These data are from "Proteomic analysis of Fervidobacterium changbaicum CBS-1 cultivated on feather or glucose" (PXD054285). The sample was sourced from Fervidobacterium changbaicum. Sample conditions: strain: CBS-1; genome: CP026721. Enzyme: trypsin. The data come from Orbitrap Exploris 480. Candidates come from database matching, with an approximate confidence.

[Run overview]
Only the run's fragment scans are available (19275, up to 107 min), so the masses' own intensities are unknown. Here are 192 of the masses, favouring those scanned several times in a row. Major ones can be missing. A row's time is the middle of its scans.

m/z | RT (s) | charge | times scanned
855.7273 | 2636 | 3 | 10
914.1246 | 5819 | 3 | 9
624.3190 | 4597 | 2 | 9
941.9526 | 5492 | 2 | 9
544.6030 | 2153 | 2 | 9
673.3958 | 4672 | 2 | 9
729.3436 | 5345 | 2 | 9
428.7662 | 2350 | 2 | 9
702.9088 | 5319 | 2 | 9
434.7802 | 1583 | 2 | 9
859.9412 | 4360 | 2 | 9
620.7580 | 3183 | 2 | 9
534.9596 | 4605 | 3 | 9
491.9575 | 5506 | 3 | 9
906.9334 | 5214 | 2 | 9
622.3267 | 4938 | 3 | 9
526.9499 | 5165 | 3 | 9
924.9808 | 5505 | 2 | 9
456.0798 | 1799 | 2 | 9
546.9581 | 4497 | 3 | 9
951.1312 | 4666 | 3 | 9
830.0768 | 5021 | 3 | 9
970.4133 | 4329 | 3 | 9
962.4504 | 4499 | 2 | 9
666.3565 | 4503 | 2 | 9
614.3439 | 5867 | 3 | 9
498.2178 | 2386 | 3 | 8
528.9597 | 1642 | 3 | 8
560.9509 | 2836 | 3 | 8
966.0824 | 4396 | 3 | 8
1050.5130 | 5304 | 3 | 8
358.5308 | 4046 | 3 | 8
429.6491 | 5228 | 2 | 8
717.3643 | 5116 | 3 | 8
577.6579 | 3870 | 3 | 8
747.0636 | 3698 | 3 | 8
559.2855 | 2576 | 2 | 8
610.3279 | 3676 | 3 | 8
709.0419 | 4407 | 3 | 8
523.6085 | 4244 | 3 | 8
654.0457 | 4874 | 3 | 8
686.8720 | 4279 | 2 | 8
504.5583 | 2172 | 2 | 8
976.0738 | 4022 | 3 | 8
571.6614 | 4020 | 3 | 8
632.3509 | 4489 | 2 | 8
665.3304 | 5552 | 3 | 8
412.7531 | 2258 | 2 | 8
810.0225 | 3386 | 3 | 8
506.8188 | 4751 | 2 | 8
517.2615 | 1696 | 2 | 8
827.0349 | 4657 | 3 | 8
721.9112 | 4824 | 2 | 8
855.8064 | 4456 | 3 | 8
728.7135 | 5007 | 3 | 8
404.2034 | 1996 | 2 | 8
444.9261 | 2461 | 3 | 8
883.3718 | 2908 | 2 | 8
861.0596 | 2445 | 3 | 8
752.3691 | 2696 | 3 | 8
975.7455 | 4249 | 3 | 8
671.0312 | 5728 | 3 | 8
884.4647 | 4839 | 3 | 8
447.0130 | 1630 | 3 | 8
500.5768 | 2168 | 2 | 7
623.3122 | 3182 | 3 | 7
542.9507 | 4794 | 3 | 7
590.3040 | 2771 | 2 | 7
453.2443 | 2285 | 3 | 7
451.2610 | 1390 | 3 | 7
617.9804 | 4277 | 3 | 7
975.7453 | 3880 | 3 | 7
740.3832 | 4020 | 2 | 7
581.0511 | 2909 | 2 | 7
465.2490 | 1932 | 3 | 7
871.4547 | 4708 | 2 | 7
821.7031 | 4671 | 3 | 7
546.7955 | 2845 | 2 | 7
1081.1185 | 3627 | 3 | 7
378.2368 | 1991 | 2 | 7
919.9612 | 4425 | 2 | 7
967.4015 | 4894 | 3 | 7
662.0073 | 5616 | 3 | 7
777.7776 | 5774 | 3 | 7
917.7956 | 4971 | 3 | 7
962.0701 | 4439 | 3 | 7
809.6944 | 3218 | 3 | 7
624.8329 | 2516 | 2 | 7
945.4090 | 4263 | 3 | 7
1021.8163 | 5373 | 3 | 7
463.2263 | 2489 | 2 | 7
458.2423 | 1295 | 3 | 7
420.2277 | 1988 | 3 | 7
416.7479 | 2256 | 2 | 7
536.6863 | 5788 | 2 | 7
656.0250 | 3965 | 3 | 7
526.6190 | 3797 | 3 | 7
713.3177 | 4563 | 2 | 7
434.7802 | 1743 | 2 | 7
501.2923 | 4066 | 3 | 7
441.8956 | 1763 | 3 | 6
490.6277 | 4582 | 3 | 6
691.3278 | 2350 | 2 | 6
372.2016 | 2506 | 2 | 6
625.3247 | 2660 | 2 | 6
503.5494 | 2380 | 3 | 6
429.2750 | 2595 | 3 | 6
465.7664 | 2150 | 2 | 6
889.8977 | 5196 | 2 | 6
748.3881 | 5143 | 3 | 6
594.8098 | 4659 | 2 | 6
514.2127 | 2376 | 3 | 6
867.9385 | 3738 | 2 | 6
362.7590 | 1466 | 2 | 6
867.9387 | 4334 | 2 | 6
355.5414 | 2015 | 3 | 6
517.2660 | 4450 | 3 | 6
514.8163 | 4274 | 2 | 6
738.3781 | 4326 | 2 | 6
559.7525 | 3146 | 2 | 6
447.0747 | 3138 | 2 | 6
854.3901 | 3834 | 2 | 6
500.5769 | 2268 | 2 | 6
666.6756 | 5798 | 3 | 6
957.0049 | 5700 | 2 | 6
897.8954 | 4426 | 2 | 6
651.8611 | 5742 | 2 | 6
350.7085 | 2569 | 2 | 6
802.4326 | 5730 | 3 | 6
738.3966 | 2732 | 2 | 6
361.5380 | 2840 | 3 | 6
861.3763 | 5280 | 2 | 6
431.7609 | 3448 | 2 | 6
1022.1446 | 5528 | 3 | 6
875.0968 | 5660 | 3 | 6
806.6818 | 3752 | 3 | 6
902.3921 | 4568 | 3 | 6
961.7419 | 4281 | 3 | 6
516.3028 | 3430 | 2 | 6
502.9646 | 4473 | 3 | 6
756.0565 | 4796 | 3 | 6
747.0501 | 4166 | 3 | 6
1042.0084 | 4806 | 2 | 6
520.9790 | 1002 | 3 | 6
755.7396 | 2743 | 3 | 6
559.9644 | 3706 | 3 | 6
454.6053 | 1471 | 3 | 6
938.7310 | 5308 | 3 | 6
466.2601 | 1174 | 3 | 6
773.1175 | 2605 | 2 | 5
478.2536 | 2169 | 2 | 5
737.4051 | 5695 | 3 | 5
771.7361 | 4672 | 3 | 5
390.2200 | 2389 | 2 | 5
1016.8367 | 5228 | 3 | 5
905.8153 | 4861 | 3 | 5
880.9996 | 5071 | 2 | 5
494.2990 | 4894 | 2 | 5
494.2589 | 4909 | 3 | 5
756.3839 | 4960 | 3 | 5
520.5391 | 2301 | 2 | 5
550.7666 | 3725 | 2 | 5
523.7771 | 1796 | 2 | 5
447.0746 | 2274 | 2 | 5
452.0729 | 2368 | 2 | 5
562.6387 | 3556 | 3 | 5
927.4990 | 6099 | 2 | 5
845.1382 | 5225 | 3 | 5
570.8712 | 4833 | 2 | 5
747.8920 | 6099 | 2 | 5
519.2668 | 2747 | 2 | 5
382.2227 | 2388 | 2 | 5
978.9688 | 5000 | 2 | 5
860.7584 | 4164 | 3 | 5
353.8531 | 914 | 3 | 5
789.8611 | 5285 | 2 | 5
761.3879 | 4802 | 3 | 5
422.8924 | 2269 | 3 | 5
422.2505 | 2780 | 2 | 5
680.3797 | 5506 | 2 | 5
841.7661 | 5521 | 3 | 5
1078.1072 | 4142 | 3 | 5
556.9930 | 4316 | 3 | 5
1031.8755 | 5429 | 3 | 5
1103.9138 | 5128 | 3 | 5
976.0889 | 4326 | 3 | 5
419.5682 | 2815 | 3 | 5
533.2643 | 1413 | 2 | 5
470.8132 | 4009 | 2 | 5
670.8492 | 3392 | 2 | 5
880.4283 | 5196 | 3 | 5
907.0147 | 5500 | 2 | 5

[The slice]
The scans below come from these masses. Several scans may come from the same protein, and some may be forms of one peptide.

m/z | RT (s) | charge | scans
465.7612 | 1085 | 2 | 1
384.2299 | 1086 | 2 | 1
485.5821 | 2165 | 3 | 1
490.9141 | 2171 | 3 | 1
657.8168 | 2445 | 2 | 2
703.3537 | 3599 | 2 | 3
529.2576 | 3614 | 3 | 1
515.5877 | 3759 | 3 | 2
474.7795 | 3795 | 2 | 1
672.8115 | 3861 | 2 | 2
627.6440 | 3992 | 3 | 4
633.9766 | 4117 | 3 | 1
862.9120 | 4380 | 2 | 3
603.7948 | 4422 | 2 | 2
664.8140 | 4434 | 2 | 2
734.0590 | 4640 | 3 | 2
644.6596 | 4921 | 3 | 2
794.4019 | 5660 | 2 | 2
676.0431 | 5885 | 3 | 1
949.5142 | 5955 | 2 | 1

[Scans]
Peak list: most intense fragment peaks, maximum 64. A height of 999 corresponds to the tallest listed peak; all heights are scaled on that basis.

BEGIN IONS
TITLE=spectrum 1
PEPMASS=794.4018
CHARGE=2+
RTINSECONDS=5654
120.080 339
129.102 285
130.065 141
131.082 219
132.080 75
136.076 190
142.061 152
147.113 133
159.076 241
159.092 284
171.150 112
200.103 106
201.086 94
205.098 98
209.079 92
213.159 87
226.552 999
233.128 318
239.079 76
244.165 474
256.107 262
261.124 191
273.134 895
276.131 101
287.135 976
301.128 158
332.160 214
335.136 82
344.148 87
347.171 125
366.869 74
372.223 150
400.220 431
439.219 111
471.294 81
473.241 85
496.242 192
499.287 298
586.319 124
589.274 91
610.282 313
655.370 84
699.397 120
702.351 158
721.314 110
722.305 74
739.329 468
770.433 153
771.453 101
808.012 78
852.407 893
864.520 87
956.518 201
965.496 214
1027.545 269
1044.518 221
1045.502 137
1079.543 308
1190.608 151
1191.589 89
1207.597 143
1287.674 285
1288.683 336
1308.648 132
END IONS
Putative peptide: NWPYAWALLNDPK, probability 0.99
Peak labels: y(1)+ = 147.113, y(2)+ = 244.165, y(4)+ = 473.241, y(5)+ = 586.319, y(6)+ = 699.397, y(7)+ = 770.433, y(8)+ = 956.518, y(9)+ = 1027.545, y(10)+ = 1190.608, y(11)+ = 1287.674, b(2)+ = 301.128, y(1)-H2O+ = 129.102, a(2)+ = 273.134, internal PYA = 332.160, internal PYAWA = 589.274, immonium Y = 136.076, immonium W = 159.092, y(11)+ M+1 = 1288.683
Further peaks fit a co-eluting peptide: SAQIVVGFAAETQNIIENGYEK (3+, m/z 794.40): b(2)+ = 159.076, b(3)+ = 287.135, b(4)+ = 400.220, y(3)+ = 439.219, y(4)+ = 496.242, b(5)+ = 499.287, y(5)+ = 610.282, y(6)+ = 739.329, y(7)+ = 852.407, y(8)+ = 965.496, y(10)+ = 1207.597, y(11)+ = 1308.648

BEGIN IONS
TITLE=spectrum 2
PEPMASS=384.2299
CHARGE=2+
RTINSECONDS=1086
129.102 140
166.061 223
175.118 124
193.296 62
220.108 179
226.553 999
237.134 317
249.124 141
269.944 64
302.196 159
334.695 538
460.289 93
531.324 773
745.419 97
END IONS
Putative peptide: VHAALTR, probability 0.99
Peak labels: y(1)+ = 175.118, y(4)+ = 460.289, y(5)+ = 531.324, y(6)++ = 334.695, b(2)+ = 237.134

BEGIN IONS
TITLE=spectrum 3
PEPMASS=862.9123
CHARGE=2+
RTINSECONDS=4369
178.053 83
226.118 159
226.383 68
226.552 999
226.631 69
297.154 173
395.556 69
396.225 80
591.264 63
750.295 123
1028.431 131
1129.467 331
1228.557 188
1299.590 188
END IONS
Putative peptide: ISPQAVTTYMEEEAR, probability 0.90
Peak labels: y(8)+ = 1028.431, y(9)+ = 1129.467, y(10)+ = 1228.557, y(11)+ = 1299.590, internal PQA = 297.154, internal PQAV = 396.225

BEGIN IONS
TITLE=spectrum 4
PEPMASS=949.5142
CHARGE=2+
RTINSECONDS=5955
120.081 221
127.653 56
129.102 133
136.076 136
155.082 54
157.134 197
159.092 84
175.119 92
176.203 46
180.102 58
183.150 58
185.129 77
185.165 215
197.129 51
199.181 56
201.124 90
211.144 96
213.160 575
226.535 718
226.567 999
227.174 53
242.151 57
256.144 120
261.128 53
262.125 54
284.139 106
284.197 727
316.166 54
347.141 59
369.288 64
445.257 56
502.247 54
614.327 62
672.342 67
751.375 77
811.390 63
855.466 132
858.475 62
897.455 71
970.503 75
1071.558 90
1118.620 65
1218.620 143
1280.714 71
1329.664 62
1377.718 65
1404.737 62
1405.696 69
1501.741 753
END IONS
Putative peptide: IVAIPWFTDAGILYYR, probability 0.99
Peak labels: y(1)+ = 175.119, y(4)+ = 614.327, y(7)+ = 855.466, y(8)+ = 970.503, y(9)+ = 1071.558, y(10)+ = 1218.620, y(12)+ = 1501.741, y(12)++ = 751.375, b(2)+ = 213.160, b(3)+ = 284.197, a(2)+ = 185.165, internal AI-CO = 157.134, internal IP-CO = 183.150, internal AI = 185.129, internal IL-CO = 199.181, internal IP = 211.144, internal IL = 227.174, internal AGI = 242.151, internal PW-CO = 256.144, internal PW = 284.139, immonium F = 120.081, immonium Y = 136.076, immonium W = 159.092

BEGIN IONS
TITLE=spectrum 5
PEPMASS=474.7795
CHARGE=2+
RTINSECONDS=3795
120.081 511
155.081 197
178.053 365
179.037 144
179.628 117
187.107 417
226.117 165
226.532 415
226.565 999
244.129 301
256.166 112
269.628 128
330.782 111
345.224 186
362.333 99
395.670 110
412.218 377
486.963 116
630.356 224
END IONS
Putative peptide: VGVAPLPAGPA, probability 0.90
Peak labels: y(2)+ = 187.107, y(3)+ = 244.129, y(5)+ = 412.218, b(3)+ = 256.166, y(3)-H2O+ = 226.117

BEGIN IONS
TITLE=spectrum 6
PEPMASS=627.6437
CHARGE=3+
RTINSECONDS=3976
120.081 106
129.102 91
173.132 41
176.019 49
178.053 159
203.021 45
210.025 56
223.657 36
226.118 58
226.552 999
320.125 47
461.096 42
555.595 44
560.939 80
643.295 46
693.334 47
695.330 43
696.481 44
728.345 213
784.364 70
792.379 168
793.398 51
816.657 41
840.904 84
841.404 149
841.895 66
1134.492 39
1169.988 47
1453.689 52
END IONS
Putative peptide: ISPQAVTTYMEEEARR, probability 0.90
Peak labels: y(10)++ = 643.295, y(12)++ = 728.345, y(13)++ = 792.379, y(14)++ = 840.904, y(14)+++ = 560.939, a(2)+ = 173.132, y(14)++ M+1 = 841.404

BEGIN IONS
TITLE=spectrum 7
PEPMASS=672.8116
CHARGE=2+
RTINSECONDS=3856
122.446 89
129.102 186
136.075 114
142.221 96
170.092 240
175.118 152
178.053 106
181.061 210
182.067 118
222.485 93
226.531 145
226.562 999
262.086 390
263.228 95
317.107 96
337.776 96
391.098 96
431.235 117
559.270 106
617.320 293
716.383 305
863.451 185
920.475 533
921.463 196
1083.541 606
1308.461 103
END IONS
Putative peptide: NM[Oxidation]YGFVWQGAR, probability 0.99
Peak labels: y(1)+ = 175.118, y(4)+ = 431.235, y(5)+ = 617.320, y(6)+ = 716.383, y(7)+ = 863.451, y(8)+ = 920.475, y(9)+ = 1083.541, b(2)+ = 262.086, immonium Y = 136.075

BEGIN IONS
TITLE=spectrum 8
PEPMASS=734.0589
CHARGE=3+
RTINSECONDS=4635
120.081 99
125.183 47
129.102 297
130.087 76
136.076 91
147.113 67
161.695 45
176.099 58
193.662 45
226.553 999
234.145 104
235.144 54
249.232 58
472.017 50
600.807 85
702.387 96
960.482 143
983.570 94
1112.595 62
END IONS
Putative peptide: VLFRADEEKEYLNVFISK, probability 0.90
Peak labels: y(1)+ = 147.113, y(2)+ = 234.145, y(8)+ = 983.570, y(9)+ = 1112.595, b(6)+ = 702.387, b(8)+ = 960.482, y(1)-H2O+ = 129.102, y(1)-NH3+ = 130.087, b(10)-NH3++ = 600.807, immonium F = 120.081, immonium Y = 136.076

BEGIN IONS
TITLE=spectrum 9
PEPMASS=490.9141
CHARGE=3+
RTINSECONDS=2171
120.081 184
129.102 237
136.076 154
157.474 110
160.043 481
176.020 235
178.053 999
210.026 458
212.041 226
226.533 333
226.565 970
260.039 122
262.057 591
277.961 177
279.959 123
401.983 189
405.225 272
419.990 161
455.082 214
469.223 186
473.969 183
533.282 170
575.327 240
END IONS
Putative peptide: RTFQNGQAVFM[Oxidation]R, probability 0.90
Peak labels: y(3)+ = 469.223, b(3)+ = 405.225, b(4)+ = 533.282, y(5)-CH4SO+ = 575.327, immonium F = 120.081

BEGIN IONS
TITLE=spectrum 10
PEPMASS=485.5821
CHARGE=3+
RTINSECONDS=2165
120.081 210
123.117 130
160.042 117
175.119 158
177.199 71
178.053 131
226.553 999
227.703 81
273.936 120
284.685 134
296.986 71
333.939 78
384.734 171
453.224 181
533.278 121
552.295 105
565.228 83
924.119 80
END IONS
Putative peptide: RTFQNGQAVFMR, probability 0.90
Peak labels: y(1)+ = 175.119, y(3)+ = 453.224, y(4)+ = 552.295, b(4)+ = 533.278, immonium F = 120.081

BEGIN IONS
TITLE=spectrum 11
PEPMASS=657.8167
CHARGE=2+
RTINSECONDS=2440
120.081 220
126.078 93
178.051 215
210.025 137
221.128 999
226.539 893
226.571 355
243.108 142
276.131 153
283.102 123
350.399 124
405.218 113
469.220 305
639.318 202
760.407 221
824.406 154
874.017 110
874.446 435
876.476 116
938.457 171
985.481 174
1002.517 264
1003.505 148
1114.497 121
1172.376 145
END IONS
Putative peptide: TFQNGQAVFM[Oxidation]R, probability 0.90
Peak labels: y(3)+ = 469.220, y(5)+ = 639.318, y(7)+ = 824.406, y(8)+ = 938.457, y(7)-CH4SO+ = 760.407, y(9)-CH4SO+ = 1002.517, a(2)+ = 221.128, immonium F = 120.081

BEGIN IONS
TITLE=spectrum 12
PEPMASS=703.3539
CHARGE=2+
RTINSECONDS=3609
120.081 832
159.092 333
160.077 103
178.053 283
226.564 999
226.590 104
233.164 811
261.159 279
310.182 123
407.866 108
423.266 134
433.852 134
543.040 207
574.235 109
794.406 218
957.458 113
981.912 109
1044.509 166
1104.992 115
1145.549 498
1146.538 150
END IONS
Putative peptide: FLTSYDQQLYK, probability 0.99
Peak labels: y(2)+ = 310.182, y(3)+ = 423.266, y(6)+ = 794.406, y(7)+ = 957.458, y(8)+ = 1044.509, y(9)+ = 1145.549, b(2)+ = 261.159, a(2)+ = 233.164, immonium F = 120.081

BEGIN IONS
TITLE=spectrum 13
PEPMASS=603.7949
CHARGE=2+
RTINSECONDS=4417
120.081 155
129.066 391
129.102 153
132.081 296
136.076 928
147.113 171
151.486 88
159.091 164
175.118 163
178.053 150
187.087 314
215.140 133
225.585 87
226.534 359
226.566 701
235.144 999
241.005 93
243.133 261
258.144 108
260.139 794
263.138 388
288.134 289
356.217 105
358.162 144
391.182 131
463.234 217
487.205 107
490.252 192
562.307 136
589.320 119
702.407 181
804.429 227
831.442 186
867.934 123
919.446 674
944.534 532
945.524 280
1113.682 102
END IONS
Putative peptide: TWDELVNMAK, probability 0.99
Peak labels: y(1)+ = 147.113, y(4)+ = 463.234, y(5)+ = 562.307, y(7)+ = 804.429, b(2)+ = 288.134, y(1)-H2O+ = 129.102, a(2)+ = 260.139, internal DEL = 358.162, immonium W = 159.091
Further peaks fit a co-eluting peptide: YVLELVVDEK (2+, m/z 603.83): b(2)+ = 263.138, y(3)+ = 391.182, y(4)+ = 490.252, y(5)+ = 589.320, y(6)+ = 702.407, y(7)+ = 831.442, y(8)+ = 944.534

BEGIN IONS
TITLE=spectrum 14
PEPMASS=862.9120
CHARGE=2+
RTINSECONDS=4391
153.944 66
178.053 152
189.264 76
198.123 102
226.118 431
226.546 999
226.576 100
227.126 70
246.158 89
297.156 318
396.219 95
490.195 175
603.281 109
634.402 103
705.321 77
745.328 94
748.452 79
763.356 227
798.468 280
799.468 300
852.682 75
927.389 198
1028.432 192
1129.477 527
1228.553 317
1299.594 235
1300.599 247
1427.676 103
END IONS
Same precursor as scan 3 and at about the same time. Shared peaks include that scan's y(8)+, y(9)+, y(10)+ and y(11)+.
Putative peptide: ISPQAVTTYMEEEAR, probability 0.99
Peak labels: y(2)+ = 246.158, y(7)+ = 927.389, y(8)+ = 1028.432, y(9)+ = 1129.477, y(10)+ = 1228.553, y(11)+ = 1299.594, y(12)+ = 1427.676, y(12)-H2O++ = 705.321, internal PQA = 297.156, y(11)+ M+1 = 1300.599

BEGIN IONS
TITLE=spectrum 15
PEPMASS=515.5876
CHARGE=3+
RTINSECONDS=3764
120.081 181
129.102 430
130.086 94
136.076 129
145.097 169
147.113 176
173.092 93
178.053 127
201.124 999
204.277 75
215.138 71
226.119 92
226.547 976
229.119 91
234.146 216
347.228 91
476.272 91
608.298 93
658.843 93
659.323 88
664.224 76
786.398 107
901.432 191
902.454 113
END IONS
Putative peptide: DLTADKDYFELSK, probability 0.99
Peak labels: y(1)+ = 147.113, y(2)+ = 234.146, y(3)+ = 347.228, y(4)+ = 476.272, y(6)+ = 786.398, y(7)+ = 901.432, y(10)++ = 608.298, b(2)+ = 229.119, y(1)-H2O+ = 129.102, y(1)-NH3+ = 130.086, a(2)+ = 201.124, internal TA-CO = 145.097, internal TA = 173.092, internal LT = 215.138, immonium F = 120.081, immonium Y = 136.076

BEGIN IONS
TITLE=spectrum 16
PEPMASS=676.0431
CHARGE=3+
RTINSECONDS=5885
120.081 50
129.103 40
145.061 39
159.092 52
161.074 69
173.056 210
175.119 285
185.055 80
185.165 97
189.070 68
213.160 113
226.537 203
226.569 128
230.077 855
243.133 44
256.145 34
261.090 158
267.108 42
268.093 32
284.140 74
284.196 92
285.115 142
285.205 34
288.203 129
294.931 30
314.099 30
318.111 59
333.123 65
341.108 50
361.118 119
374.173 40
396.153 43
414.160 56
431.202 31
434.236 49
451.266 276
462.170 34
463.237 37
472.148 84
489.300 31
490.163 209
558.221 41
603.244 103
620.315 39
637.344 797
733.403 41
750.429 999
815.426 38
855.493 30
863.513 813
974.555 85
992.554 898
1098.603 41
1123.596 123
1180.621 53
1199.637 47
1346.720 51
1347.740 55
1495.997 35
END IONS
Against scan 4, this peptide measures about 128.09 Da heavier. Recurring here: scan 4's b(2)+ and b(3)+. Shifted by that mass, divided by the ion's charge: scan 4's y(8)+ to 1098.603 (y(9)+ here), y(9)+ to 1199.637 (y(10)+ here), y(10)+ to 1346.720 (y(11)+ here), y(12)++ to 815.426 (y(13)++ here).
Putative peptide: IVAIPWFTDAGILYYRK, probability 0.90
Peak labels: y(6)+ = 855.493, y(9)+ = 1098.603, y(10)+ = 1199.637, y(11)+ = 1346.720, y(13)++ = 815.426, b(2)+ = 213.160, b(3)+ = 284.196, y(1)-H2O+ = 129.103, y(2)-H2O+ = 285.205, a(2)+ = 185.165, immonium F = 120.081, immonium W = 159.092
Further peaks fit a co-eluting peptide: DGGMEIIWYLR (2+, m/z 676.84): b(2)+ = 173.056, y(1)+ = 175.119, b(3)+ = 230.077, y(2)+ = 288.203, b(4)+ = 361.118, y(3)+ = 451.266, b(5)+ = 490.163, b(6)+ = 603.244, y(4)+ = 637.344, y(5)+ = 750.429, y(6)+ = 863.513, y(7)+ = 992.554, y(8)+ = 1123.596, y(9)+ = 1180.621

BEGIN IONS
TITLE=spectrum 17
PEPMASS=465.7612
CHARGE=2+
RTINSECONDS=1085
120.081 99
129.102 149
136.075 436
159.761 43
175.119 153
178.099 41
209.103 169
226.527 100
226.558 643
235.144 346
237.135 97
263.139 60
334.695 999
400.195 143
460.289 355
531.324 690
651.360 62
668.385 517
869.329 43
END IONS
Compared with scan 2, this peptide measures about 163.06 Da heavier. The peaks in common include scan 2's y(1)+, y(4)+, y(5)+ and y(6)++. Moved by the same mass: scan 2's b(2)+ to 400.195 (b(3)+ here).
Putative peptide: YVHAALTR, probability 0.99
Peak labels: y(1)+ = 175.119, y(4)+ = 460.289, y(5)+ = 531.324, y(6)+ = 668.385, y(6)++ = 334.695, b(2)+ = 263.139, b(3)+ = 400.195, y(6)-NH3+ = 651.360, a(2)+ = 235.144, internal HA = 209.103, internal VH = 237.135, immonium Y = 136.075

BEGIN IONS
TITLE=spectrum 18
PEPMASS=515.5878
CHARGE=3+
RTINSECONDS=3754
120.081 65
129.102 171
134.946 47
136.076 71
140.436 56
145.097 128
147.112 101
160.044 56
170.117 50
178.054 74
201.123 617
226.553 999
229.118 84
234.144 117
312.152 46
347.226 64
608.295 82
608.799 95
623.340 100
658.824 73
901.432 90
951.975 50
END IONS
The same precursor as scan 15 and at about the same time. Shared peaks include that scan's b(2)+, y(1)+, y(2)+, y(3)+, y(7)+ and y(10)++.
Putative peptide: DLTADKDYFELSK, probability 0.99
Peak labels: y(1)+ = 147.112, y(2)+ = 234.144, y(3)+ = 347.226, y(5)+ = 623.340, y(7)+ = 901.432, y(10)++ = 608.295, y(11)++ = 658.824, b(2)+ = 229.118, y(1)-H2O+ = 129.102, b(3)-H2O+ = 312.152, a(2)+ = 201.123, immonium F = 120.081, immonium Y = 136.076, y(10)++ M+1 = 608.799

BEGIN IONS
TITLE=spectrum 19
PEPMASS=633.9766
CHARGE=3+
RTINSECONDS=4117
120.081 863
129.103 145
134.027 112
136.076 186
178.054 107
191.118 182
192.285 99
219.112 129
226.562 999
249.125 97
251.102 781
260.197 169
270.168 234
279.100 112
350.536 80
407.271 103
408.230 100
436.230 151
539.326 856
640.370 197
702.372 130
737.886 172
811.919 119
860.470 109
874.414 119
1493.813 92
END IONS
Putative peptide: DYFAFEEGKDKYFLK, probability 0.90
Peak labels: y(2)+ = 260.197, y(3)+ = 407.271, y(11)++ = 702.372, y(12)++ = 737.886, b(2)+ = 279.100, y(1)-H2O+ = 129.103, a(2)+ = 251.102, immonium F = 120.081, immonium Y = 136.076

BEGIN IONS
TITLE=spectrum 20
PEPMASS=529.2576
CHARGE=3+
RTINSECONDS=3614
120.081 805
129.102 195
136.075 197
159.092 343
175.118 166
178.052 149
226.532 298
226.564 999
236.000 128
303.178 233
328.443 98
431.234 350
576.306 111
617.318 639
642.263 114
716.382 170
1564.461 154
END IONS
Relative to scan 7, the neutral mass is about 241.14 Da heavier. Shared peaks include that scan's y(1)+, y(4)+, y(5)+ and y(6)+.
Putative peptide: EKNMYGFVWQGAR, probability 0.90
Peak labels: y(1)+ = 175.118, y(3)+ = 303.178, y(4)+ = 431.234, y(5)+ = 617.318, y(6)+ = 716.382, immonium F = 120.081, immonium Y = 136.075, immonium W = 159.092

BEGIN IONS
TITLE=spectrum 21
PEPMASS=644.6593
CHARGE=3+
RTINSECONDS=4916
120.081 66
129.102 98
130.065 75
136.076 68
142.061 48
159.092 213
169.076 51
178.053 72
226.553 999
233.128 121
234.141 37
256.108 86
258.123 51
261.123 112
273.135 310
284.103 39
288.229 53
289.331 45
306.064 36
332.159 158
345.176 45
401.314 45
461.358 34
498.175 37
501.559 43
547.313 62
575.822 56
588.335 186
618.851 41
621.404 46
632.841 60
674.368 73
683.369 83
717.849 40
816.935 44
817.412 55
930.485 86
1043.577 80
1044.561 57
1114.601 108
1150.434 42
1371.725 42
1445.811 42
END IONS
Relative to scan 1, this peptide measures about 344.17 Da heavier. Shifted by that mass: scan 1's y(2)+ to 588.335 (y(5)+ here), y(4)+ to 817.412 (y(7)+ here), y(5)+ to 930.485 (y(8)+ here), y(6)+ to 1043.577 (y(9)+ here), y(7)+ to 1114.601 (y(10)+ here).
Putative peptide: NWPYAWALLNDPKESK, probability 0.90
Peak labels: y(2)+ = 234.141, y(5)+ = 588.335, y(7)+ = 817.412, y(8)+ = 930.485, y(9)+ = 1043.577, y(10)+ = 1114.601, y(12)+ = 1371.725, y(1)-H2O+ = 129.102, y(3)-H2O+ = 345.176, b(2)-NH3+ = 284.103, a(2)+ = 273.135, internal PYA = 332.159, immonium Y = 136.076, immonium W = 159.092

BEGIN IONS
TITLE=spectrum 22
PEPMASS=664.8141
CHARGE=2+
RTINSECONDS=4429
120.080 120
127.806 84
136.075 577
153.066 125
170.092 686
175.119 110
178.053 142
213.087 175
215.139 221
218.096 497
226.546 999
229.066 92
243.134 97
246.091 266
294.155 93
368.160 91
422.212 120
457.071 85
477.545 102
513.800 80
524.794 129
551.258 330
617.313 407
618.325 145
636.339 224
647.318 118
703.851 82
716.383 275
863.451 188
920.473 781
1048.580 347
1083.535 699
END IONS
Compared with scan 7, this peptide measures about 15.99 Da lighter. Recurring here: scan 7's y(1)+, y(5)+, y(6)+, y(7)+, y(8)+ and y(9)+. Shifted by that mass: that scan's b(2)+ to 246.091.
Putative peptide: NMYGFVWQGAR, probability 0.99
Peak labels: y(1)+ = 175.119, y(5)+ = 617.313, y(6)+ = 716.383, y(7)+ = 863.451, y(8)+ = 920.473, y(9)+ = 1083.535, b(2)+ = 246.091, b(2)-NH3+ = 229.066, a(2)+ = 218.096, internal YGF = 368.160, immonium F = 120.080, immonium Y = 136.075

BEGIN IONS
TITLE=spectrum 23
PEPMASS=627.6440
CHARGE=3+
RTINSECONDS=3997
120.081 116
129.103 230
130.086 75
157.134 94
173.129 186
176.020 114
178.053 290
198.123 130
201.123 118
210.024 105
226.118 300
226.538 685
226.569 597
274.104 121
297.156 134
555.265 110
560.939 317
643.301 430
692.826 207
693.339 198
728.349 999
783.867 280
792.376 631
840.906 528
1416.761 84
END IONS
Same precursor as scan 6 and at about the same time. The peaks in common include scan 6's y(10)++, y(12)++, y(13)++, y(14)++ and y(14)+++.
Putative peptide: ISPQAVTTYMEEEARR, probability 0.90
Peak labels: y(10)++ = 643.301, y(11)++ = 692.826, y(12)++ = 728.349, y(13)++ = 792.376, y(14)++ = 840.906, y(14)+++ = 560.939, b(2)+ = 201.123, y(13)-NH3++ = 783.867, a(2)+ = 173.129, internal PQ-CO = 198.123, internal PQ = 226.118, internal PQA = 297.156

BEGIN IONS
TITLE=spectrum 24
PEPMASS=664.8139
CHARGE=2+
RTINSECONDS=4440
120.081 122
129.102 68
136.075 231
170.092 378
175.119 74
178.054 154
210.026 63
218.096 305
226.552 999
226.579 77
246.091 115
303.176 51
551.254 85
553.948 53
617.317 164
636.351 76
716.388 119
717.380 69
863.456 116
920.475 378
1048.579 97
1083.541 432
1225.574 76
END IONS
Same precursor as scan 22 and at about the same time. Recurring here: that scan's b(2)+, y(1)+, y(5)+, y(6)+, y(7)+, y(8)+ and y(9)+.
Putative peptide: NMYGFVWQGAR, probability 0.99
Peak labels: y(1)+ = 175.119, y(3)+ = 303.176, y(5)+ = 617.317, y(6)+ = 716.388, y(7)+ = 863.456, y(8)+ = 920.475, y(9)+ = 1083.541, b(2)+ = 246.091, a(2)+ = 218.096, immonium F = 120.081, immonium Y = 136.075

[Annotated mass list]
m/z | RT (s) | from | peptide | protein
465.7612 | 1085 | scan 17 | YVHAALTR | ABC transporter substrate-binding protein (A0ABX5QVM0)
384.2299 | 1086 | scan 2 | VHAALTR | ABC transporter substrate-binding protein (A0ABX5QVM0)
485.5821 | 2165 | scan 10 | RTFQNGQAVFMR | ABC transporter substrate-binding protein (A0ABX5QVM0)
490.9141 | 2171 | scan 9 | RTFQNGQAVFM[Oxidation]R | ABC transporter substrate-binding protein (A0ABX5QVM0)
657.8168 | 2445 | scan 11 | TFQNGQAVFM[Oxidation]R | ABC transporter substrate-binding protein (A0ABX5QVM0)
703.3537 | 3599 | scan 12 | FLTSYDQQLYK | ABC transporter substrate-binding protein (A0ABX5QVM0)
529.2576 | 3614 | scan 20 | EKNMYGFVWQGAR | ABC transporter substrate-binding protein (A0ABX5QVM0)
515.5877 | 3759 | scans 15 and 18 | DLTADKDYFELSK | ABC transporter substrate-binding protein (A0ABX5QVM0)
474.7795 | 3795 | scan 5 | VGVAPLPAGPA | ABC transporter substrate-binding protein (A0ABX5QVM0)
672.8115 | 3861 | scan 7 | NM[Oxidation]YGFVWQGAR | ABC transporter substrate-binding protein (A0ABX5QVM0)
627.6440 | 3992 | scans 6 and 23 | ISPQAVTTYMEEEARR | ABC transporter substrate-binding protein (A0ABX5QVM0)
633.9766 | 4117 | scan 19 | DYFAFEEGKDKYFLK | -
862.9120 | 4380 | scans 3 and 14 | ISPQAVTTYMEEEAR | ABC transporter substrate-binding protein (A0ABX5QVM0)
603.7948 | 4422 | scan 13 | TWDELVNMAK | ABC transporter substrate-binding protein (A0ABX5QVM0)
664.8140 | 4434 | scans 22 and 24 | NMYGFVWQGAR | ABC transporter substrate-binding protein (A0ABX5QVM0)
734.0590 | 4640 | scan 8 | VLFRADEEKEYLNVFISK | -
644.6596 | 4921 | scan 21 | NWPYAWALLNDPKESK | ABC transporter substrate-binding protein (A0ABX5QVM0)
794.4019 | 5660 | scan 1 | NWPYAWALLNDPK | ABC transporter substrate-binding protein (A0ABX5QVM0)
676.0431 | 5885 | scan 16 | IVAIPWFTDAGILYYRK | ABC transporter substrate-binding protein (A0ABX5QVM0)
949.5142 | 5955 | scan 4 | IVAIPWFTDAGILYYR | ABC transporter substrate-binding protein (A0ABX5QVM0)

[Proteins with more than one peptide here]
- Scans 1, 2, 3, 4, 5, 6, 7, 9, 10, 11, 12, 13, 14, 15, 16, 17, 18, 20, 21, 22, 23 and 24: 16 peptides of ABC transporter substrate-binding protein (CBS1_00235, A0ABX5QVM0). These scans cover residues 101-113, 128-144, 158-167, 173-185, 234-276, 281-291, 323-333 and 388-395 of its 416 residues.